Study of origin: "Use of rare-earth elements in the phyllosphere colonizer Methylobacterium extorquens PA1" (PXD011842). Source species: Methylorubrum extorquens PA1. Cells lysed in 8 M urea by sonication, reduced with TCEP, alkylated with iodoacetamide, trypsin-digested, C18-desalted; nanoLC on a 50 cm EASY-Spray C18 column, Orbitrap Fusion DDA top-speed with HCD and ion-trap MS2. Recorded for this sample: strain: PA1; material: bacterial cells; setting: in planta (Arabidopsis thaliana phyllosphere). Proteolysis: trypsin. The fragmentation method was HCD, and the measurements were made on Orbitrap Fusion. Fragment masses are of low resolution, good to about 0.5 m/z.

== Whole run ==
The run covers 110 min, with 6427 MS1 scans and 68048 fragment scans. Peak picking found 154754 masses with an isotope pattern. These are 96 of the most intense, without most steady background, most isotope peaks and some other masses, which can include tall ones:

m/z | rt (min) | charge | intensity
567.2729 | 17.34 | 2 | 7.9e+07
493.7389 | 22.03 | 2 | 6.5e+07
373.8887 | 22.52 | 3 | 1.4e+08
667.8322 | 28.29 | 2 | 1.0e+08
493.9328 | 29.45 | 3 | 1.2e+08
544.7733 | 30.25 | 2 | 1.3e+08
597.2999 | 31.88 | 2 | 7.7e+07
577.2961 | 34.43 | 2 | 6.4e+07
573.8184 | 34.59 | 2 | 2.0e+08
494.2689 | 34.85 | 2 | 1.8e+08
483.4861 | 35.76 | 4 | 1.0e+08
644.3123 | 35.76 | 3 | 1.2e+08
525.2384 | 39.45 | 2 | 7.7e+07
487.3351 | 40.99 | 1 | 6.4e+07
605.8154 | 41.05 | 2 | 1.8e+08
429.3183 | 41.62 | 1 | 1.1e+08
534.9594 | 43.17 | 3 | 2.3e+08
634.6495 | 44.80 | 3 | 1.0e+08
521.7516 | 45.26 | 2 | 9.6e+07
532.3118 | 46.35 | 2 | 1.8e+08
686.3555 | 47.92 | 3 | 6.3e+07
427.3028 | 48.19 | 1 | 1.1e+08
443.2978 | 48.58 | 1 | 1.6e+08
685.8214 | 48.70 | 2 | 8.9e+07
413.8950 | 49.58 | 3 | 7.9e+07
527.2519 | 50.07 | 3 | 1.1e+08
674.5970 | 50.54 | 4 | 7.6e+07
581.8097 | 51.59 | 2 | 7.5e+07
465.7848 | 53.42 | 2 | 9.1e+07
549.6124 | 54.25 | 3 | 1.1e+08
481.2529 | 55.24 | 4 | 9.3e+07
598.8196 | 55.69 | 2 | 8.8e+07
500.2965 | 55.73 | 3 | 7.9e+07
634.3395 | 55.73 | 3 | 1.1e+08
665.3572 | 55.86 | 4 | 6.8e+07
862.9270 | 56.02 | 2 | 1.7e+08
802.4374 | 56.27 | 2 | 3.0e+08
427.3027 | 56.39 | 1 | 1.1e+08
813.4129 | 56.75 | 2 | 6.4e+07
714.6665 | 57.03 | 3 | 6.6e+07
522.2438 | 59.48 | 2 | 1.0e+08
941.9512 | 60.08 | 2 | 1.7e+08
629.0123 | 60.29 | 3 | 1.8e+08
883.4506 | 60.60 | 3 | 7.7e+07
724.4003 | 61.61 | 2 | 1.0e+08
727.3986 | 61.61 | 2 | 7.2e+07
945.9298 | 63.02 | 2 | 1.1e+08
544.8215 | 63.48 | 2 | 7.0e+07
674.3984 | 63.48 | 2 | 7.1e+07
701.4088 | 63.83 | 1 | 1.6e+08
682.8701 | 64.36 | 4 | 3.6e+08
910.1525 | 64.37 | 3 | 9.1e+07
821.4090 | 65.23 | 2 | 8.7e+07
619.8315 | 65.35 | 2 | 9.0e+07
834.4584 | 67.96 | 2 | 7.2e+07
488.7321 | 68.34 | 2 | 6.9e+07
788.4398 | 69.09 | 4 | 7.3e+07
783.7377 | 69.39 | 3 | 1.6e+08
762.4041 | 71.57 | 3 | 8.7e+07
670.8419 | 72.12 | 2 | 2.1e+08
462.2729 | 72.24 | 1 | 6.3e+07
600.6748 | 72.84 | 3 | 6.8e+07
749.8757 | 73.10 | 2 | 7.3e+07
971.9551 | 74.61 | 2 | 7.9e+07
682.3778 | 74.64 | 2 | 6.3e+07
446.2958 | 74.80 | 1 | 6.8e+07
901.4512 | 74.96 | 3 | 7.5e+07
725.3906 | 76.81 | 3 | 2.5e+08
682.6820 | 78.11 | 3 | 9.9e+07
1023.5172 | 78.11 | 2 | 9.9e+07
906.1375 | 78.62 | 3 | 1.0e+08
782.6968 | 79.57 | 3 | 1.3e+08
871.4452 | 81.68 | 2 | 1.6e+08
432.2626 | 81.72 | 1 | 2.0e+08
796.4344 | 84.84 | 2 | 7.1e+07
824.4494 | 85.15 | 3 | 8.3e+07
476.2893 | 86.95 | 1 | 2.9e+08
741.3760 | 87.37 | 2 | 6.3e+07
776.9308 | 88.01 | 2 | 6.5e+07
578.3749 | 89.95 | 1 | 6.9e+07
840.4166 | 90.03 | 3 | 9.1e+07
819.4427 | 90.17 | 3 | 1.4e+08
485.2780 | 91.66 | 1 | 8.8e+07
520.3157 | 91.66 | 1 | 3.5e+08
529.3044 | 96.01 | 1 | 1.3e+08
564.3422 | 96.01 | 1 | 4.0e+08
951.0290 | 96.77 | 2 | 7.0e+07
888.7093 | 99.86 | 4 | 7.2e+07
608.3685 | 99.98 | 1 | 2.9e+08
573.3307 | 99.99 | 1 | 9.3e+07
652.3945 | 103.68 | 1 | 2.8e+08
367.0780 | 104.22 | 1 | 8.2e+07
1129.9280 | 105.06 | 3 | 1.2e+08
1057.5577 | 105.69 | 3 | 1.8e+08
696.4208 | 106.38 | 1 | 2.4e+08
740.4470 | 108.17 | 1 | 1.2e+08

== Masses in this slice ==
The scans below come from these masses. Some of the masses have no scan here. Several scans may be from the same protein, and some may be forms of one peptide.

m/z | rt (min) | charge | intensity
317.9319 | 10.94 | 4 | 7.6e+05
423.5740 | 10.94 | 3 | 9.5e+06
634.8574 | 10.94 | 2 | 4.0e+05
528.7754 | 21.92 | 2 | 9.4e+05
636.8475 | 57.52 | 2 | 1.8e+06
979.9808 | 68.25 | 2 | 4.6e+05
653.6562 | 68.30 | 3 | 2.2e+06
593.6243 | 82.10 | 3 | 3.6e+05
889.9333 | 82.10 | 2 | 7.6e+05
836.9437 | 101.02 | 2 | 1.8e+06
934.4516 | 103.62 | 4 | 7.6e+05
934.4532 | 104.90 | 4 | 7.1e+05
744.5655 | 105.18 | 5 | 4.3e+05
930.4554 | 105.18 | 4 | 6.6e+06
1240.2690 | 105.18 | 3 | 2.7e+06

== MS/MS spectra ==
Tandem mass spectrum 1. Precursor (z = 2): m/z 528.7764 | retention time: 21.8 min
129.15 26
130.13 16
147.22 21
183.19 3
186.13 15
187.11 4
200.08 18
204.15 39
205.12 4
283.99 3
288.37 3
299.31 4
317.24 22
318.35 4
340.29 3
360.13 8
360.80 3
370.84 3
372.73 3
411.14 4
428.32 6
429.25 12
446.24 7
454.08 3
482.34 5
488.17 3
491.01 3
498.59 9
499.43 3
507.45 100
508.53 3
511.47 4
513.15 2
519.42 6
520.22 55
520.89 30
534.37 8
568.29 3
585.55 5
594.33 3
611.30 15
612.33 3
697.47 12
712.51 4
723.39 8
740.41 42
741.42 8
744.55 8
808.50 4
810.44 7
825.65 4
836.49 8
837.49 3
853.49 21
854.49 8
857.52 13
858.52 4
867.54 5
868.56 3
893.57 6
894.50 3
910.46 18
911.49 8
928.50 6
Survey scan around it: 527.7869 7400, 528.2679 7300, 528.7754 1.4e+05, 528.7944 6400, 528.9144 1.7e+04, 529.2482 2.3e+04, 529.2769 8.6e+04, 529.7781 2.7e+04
Top candidate: [Carbamyl]-RPNAEELGK
Probability correct: 0.85
Ion assignments:
y1-18	129.15
y1	147.22
y2-18	186.13
b1	200.08
y2	204.15
y3-18	299.31
y3	317.24
b3	411.14
y4-18	428.32
y8^2+ or y4-17	429.25
y4	446.24
b4	482.34
precursor-18^2+	520.22
b5-17	594.33
b5	611.30
b5 M+1	612.33
b6-17	723.39
b6	740.41
b6 M+1	741.42
b7-17	836.49
b7-17 M+1	837.49
b7	853.49
b7 M+1	854.49
y8	857.52
y8 M+1	858.52
b8-17	893.57
b8-17 M+1	894.50
b8	910.46
b8 M+1	911.49

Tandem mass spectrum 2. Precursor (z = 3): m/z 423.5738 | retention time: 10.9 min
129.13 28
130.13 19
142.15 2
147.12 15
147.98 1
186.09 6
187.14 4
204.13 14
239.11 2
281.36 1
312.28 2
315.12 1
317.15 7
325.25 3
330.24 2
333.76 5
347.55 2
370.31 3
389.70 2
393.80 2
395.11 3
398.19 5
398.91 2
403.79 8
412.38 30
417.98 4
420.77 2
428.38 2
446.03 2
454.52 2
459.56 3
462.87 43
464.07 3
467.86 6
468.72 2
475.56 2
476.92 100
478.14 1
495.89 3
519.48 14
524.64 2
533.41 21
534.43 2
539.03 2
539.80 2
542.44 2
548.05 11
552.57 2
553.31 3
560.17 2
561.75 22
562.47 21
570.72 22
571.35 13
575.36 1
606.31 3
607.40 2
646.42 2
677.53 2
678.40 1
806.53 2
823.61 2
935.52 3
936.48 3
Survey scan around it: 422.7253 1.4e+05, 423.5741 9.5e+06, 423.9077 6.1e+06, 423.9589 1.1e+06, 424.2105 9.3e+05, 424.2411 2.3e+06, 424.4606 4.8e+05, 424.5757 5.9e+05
Relative to scan 1, the neutral mass is about 212.16 Da heavier. Recurring here: scan 1's y1, y2 and y3.
Top candidate: VRRPNAEELGK
Probability correct: 0.99
Ion assignments:
y1	147.12
y2-18	186.09
y2	204.13
b2-17	239.11
y3	317.15
b3 or b7^2+	412.38
b8^2+	476.92
b9^2+	533.41
b10^2+	561.75
b5-17	606.31

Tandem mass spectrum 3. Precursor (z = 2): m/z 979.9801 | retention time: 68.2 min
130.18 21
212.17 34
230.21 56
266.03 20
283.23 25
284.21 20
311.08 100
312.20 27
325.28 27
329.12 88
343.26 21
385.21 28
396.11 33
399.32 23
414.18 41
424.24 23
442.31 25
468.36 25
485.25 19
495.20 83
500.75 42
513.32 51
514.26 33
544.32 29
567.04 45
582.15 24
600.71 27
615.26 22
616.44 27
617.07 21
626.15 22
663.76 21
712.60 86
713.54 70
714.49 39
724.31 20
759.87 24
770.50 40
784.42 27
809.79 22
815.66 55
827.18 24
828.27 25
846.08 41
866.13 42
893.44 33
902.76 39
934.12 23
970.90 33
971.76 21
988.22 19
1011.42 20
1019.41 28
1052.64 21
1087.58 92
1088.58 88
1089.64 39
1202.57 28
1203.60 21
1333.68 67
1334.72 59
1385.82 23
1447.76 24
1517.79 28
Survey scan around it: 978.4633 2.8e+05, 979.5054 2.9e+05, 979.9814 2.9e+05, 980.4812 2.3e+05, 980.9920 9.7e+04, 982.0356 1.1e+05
Top candidate: GATVIAIMDPYGHEDELK
Probability correct: 0.99
Ion assignments:
y1-17	130.18
b3-18	212.17
b3	230.21
b4	329.12
b5-18	424.24
b5	442.31
b6	513.32
y9^2+	544.32
y5-17	616.44
y6	770.50
precursor-18^2+	970.90
y9	1087.58
y10	1202.57
y10 M+1	1203.60
y11	1333.68
y11 M+1	1334.72
y13	1517.79

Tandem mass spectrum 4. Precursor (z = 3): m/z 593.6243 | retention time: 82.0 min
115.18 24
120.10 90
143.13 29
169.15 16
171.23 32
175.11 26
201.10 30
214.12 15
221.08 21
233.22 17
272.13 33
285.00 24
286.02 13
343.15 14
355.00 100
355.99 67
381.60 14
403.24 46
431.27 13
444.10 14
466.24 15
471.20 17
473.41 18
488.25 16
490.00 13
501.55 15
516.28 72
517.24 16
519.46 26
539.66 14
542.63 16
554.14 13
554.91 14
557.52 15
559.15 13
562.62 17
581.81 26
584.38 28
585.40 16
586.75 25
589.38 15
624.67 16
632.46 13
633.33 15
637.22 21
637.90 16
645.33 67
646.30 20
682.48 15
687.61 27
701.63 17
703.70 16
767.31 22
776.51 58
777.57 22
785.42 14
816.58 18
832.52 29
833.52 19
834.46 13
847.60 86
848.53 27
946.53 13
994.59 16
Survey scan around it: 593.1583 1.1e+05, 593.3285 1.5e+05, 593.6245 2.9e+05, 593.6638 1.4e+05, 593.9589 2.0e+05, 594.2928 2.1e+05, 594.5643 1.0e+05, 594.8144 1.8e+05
Top candidate: AAAEAGVNTFAMELMPR
Probability correct: 0.99
Ion assignments:
a2	115.18
imm(F)	120.10
b2	143.13
y1	175.11
b3	214.12
y2	272.13
b4	343.15
y3	403.24
b6	471.20
y4	516.28
y4 M+1	517.24
b13^2+	632.46
y5	645.33
y5 M+1	646.30
y6	776.51
y6 M+1	777.57
b9	785.42
y7	847.60
y7 M+1	848.53
y8	994.59

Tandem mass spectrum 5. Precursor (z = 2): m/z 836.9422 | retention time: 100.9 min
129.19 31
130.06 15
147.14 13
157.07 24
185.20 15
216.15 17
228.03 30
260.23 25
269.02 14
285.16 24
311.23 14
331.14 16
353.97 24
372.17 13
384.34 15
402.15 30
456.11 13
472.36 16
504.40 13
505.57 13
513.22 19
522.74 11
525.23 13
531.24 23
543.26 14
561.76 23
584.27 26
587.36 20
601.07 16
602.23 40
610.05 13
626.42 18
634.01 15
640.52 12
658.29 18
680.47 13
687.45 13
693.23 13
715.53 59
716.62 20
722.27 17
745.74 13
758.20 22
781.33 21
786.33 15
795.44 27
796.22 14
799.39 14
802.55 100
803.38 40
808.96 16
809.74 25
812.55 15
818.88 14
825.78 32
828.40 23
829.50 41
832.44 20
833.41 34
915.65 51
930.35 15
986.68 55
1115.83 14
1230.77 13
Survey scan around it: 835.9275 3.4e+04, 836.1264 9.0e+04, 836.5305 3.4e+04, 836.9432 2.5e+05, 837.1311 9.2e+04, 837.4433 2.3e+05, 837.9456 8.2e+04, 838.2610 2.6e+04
Top candidate: [Carbamyl]-IAGSADEALSGADLVLK
Probability correct: 0.85
Ion assignments:
a1	129.19
y1	147.14
b1	157.07
b2	228.03
y2	260.23
b3	285.16
b4	372.17
y4	472.36
y5	587.36
y6-18	640.52
y6	658.29
b7	687.45
y7	715.53
y7 M+1	716.62
b8	758.20
y8	802.55
y8 M+1	803.38
y9	915.65
y10	986.68
y11	1115.83
y12	1230.77

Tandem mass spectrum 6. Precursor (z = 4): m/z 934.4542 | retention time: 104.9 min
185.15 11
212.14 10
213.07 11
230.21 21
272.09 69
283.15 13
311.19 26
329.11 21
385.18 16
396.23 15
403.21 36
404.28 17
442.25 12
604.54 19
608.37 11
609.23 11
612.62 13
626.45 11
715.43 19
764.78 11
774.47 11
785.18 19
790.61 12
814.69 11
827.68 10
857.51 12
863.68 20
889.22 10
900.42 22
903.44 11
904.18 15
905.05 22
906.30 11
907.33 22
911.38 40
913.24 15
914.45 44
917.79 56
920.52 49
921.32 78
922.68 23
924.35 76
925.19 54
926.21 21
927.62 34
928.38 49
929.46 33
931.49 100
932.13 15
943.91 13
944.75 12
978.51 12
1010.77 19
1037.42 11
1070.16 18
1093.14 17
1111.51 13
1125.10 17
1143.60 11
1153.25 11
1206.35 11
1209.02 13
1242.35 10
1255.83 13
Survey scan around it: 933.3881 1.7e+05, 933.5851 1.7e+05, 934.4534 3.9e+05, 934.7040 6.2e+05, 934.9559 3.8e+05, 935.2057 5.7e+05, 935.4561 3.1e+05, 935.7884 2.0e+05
Relative to scan 3, the neutral mass is about 1775.84 Da heavier. Recurring here: that scan's b3, b4 and b5.
Top candidate: GATVIAIMDPYGHEDELKAAAEAGVNTFAM[Oxidation]ELMPR
Probability correct: 0.85
Ion assignments:
b3-18	212.14
b3	230.21
y2	272.09
b4-18	311.19
b4	329.11
y3-18	385.18
y3	403.21
b5	442.25
b7-18	608.37
b7	626.45
y6-18	774.47
y7	863.68
b17^2+	907.33
y28^3+	1037.42
y9	1111.51
b24^2+	1206.35
b25^2+	1255.83

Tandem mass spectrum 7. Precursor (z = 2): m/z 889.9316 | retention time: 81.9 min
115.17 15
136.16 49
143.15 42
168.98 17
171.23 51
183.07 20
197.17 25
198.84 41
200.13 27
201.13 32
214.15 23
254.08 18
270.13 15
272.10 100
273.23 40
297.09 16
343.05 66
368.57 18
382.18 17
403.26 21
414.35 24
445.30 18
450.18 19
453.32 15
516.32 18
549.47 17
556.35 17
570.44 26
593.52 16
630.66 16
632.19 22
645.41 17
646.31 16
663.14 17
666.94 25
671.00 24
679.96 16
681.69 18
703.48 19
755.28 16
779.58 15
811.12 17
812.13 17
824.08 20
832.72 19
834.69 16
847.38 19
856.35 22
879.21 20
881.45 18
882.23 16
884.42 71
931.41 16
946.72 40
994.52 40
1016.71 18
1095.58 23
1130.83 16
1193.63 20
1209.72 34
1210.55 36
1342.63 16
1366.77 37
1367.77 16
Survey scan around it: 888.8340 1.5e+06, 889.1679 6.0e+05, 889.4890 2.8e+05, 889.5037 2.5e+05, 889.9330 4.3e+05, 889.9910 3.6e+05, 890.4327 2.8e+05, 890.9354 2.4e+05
The same neutral mass as scan 4, in a different charge state and at about the same time. The peaks in common include scan 4's b3, b4, y2, y3, y4, y5, y7 and y8.
Top candidate: AAAEAGVNTFAMELMPR
Probability correct: 0.99
Ion assignments:
a2	115.17
b2	143.15
b3	214.15
y2-18	254.08
y2	272.10
b4	343.05
y3	403.26
b5	414.35
b6-18	453.32
y4	516.32
b7	570.44
y5	645.41
y7	847.38
y8	994.52
y9	1095.58
y10	1209.72

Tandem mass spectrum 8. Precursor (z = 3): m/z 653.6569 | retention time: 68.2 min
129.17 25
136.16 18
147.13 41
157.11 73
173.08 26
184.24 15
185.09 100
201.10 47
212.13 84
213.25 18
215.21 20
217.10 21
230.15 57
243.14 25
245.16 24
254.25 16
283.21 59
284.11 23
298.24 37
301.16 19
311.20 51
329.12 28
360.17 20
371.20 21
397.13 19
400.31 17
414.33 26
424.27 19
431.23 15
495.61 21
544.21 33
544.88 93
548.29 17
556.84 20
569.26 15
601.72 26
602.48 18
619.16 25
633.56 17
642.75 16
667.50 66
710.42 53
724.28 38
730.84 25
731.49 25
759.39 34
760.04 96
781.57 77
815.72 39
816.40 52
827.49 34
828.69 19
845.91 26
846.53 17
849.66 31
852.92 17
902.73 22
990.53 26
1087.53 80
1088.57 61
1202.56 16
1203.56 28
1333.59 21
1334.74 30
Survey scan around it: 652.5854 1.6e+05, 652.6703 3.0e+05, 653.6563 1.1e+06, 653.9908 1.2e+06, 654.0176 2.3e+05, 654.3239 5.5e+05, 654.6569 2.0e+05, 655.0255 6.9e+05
The same neutral mass as scan 3, at another charge and at about the same time. The peaks in common include that scan's b3, b4, y9, y9^2+, y10 and y11.
Top candidate: GATVIAIMDPYGHEDELK
Probability correct: 0.99
Ion assignments:
b2	129.17
imm(Y)	136.16
y1	147.13
b3-18	212.13
b3	230.15
y2-17	243.14
a4	301.16
b4-18	311.20
b4	329.12
y3-18	371.20
a5 or y7^2+	414.33
b5-18	424.27
y9^2+	544.21
y10^2+	601.72
y11^2+	667.50
y12^2+	724.28
y13^2+	759.39
y14^2+	815.72
y7	827.49
y7 M+1	828.69
y8	990.53
y9	1087.53
y9 M+1	1088.57
y10	1202.56
y11	1333.59

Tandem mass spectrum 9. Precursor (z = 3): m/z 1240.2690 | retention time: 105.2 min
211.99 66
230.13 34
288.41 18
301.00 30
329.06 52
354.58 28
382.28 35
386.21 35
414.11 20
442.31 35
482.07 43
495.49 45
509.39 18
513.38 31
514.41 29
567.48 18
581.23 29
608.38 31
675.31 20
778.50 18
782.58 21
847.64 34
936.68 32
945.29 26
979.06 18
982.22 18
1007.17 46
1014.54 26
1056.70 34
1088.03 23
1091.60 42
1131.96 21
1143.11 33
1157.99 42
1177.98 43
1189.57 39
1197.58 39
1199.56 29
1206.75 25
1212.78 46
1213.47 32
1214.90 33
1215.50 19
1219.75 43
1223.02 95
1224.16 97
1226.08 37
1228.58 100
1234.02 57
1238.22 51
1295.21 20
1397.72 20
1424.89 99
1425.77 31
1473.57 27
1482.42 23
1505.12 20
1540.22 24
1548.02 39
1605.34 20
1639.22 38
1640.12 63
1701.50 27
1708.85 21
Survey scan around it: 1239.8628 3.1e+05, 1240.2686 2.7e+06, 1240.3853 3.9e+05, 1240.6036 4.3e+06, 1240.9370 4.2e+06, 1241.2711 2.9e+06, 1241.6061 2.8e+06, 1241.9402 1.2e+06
Compared with scan 6, the neutral mass is about 16.00 Da lighter. Recurring here: that scan's b3, b4 and b5. Moved by the same mass: scan 6's y7 to 847.64.
Top candidate: GATVIAIMDPYGHEDELKAAAEAGVNTFAMELMPR
Probability correct: 0.60
Ion assignments:
b3	230.13
b4	329.06
b5	442.31
b6	513.38
b7-18	608.38
y7	847.64
y18-18^2+ or y18-17^2+	945.29
b29^3+ or y27-18^3+	982.22
b23^2+	1177.98
b12	1189.57
y30^2+	1639.22

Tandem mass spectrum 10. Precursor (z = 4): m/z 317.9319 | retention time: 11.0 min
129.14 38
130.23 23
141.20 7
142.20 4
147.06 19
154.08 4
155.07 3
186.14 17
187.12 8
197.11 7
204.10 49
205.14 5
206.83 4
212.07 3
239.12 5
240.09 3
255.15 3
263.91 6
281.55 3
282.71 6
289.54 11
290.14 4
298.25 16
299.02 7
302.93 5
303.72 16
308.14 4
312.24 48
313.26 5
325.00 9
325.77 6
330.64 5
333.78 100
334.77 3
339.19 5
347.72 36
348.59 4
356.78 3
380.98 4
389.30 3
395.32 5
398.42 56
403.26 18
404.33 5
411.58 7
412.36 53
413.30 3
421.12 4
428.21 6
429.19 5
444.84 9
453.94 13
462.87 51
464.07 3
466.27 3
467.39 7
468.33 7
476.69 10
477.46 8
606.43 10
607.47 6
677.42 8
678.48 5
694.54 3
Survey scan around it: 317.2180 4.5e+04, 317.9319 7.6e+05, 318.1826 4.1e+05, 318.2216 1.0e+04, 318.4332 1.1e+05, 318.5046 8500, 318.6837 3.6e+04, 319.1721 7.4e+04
The same neutral mass as scan 2, in a different charge state and at about the same time. The peaks in common include scan 2's b8^2+, y1 and y2.
Top candidate: VRRPNAEELGK
Probability correct: 0.99
Ion assignments:
y1	147.06
y2-18	186.14
y2	204.10
b5^2+	312.24
b6^2+	347.72
b7-18^2+	403.26
b7^2+ or b3	412.36
b8^2+	476.69

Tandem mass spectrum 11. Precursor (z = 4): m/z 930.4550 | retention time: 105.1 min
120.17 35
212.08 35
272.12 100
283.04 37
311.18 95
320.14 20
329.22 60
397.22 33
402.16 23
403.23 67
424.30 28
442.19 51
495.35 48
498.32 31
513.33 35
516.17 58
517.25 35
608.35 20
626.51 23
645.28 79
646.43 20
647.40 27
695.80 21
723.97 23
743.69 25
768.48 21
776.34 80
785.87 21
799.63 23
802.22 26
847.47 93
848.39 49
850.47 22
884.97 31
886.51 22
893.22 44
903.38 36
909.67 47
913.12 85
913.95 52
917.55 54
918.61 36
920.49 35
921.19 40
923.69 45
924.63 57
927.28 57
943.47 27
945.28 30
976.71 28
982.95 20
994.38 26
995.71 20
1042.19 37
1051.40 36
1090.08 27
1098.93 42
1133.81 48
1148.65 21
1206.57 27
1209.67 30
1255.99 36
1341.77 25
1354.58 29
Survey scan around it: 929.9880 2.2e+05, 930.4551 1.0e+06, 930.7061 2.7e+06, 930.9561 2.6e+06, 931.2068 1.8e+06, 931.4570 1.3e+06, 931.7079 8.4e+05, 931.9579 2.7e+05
Against scan 6, this peptide measures about 16.00 Da lighter. Recurring here: that scan's b4, b5, b24^2+, b25^2+, y2 and y3. Moved by the same mass: scan 6's y7 to 847.47.
Top candidate: GATVIAIMDPYGHEDELKAAAEAGVNTFAMELMPR
Probability correct: 0.99
Ion assignments:
imm(F)	120.17
b3-18	212.08
y2	272.12
b4	329.22
y3	403.23
y7^2+ or b5-18	424.30
b5	442.19
b6	513.33
y4	516.17
b7-18	608.35
y5	645.28
y5 M+1	646.43
y6	776.34
b15^2+	785.87
y7	847.47
y7 M+1	848.39
b16^2+	850.47
y25^3+	917.55
y8	994.38
b20^2+	1042.19
b24^2+	1206.57
y10	1209.67
b25^2+	1255.99
b27-17^2+ or b27-18^2+	1354.58

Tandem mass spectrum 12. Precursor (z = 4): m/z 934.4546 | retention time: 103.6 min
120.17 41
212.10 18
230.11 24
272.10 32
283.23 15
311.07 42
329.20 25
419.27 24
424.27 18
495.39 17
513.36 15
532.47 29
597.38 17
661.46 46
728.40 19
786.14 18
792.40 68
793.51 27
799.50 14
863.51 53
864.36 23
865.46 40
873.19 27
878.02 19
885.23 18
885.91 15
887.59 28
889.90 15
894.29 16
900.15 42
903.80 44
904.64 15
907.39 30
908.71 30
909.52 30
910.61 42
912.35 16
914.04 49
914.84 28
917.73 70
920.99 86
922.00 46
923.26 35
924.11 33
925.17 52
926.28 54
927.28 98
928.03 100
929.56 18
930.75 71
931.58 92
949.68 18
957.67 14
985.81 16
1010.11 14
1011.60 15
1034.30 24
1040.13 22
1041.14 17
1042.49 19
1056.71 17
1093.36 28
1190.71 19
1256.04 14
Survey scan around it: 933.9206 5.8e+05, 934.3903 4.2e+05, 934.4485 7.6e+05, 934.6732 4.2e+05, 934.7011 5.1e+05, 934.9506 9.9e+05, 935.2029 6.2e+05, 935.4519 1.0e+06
The same precursor as scan 6. A modification may sit on another residue here, which would move the fragments between the two sites. Recurring here: scan 6's b3, b4, b17^2+, b25^2+, y2 and y7.
Top candidate: GATVIAIMDPYGHEDELKAAAEAGVNTFAMELM[Oxidation]PR
Probability correct: 0.90
Ion assignments:
imm(F)	120.17
b3-18	212.10
b3	230.11
y2	272.10
b4	329.20
y3	419.27
b5-18	424.27
b6-18	495.39
b6	513.36
y4	532.47
y5	661.46
b14^2+	728.40
b15^2+	786.14
y6	792.40
y6 M+1	793.51
y7	863.51
y7 M+1	864.36
b17^2+	907.39
y25^3+	923.26
b20^2+	1042.49
b25^2+	1256.04

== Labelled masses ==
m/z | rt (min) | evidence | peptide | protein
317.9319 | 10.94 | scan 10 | VRRPNAEELGK | NAD(P) transhydrogenase subunit alpha part 1 (A0AAX3WBF7)
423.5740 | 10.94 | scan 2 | VRRPNAEELGK | NAD(P) transhydrogenase subunit alpha part 1 (A0AAX3WBF7)
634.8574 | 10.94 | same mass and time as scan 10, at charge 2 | VRRPNAEELGK | NAD(P) transhydrogenase subunit alpha part 1 (A0AAX3WBF7)
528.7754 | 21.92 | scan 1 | [Carbamyl]-RPNAEELGK | NAD(P) transhydrogenase subunit alpha part 1 (A0AAX3WBF7)
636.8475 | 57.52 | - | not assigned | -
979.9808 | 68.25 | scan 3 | GATVIAIMDPYGHEDELK | NAD(P) transhydrogenase subunit alpha part 1 (A0AAX3WBF7)
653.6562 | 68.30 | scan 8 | GATVIAIMDPYGHEDELK | NAD(P) transhydrogenase subunit alpha part 1 (A0AAX3WBF7)
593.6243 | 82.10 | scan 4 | AAAEAGVNTFAMELMPR | NAD(P) transhydrogenase subunit alpha part 1 (A0AAX3WBF7)
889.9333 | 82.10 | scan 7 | AAAEAGVNTFAMELMPR | NAD(P) transhydrogenase subunit alpha part 1 (A0AAX3WBF7)
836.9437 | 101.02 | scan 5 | [Carbamyl]-IAGSADEALSGADLVLK | NAD(P) transhydrogenase subunit alpha part 1 (A0AAX3WBF7)
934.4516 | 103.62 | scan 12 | GATVIAIMDPYGHEDELKAAAEAGVNTFAMELM[Oxidation]PR | NAD(P) transhydrogenase subunit alpha part 1 (A0AAX3WBF7)
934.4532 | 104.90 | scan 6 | GATVIAIMDPYGHEDELKAAAEAGVNTFAM[Oxidation]ELMPR | NAD(P) transhydrogenase subunit alpha part 1 (A0AAX3WBF7)
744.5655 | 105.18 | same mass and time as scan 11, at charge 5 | GATVIAIMDPYGHEDELKAAAEAGVNTFAMELMPR | NAD(P) transhydrogenase subunit alpha part 1 (A0AAX3WBF7)
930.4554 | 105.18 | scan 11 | GATVIAIMDPYGHEDELKAAAEAGVNTFAMELMPR | NAD(P) transhydrogenase subunit alpha part 1 (A0AAX3WBF7)
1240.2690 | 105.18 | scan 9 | GATVIAIMDPYGHEDELKAAAEAGVNTFAMELMPR (uncertain) | NAD(P) transhydrogenase subunit alpha part 1 (A0AAX3WBF7), if the peptide is right

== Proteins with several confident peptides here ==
- Scans 1, 2, 3, 4, 5, 6, 7, 8, 10, 11 and 12: 6 peptides of NAD(P) transhydrogenase subunit alpha part 1 (KEC54_15500, A0AAX3WBF7, Methylorubrum extorquens). These scans cover residues 57-84 and 88-122 of its 379 residues. Scan 9 may belong here too.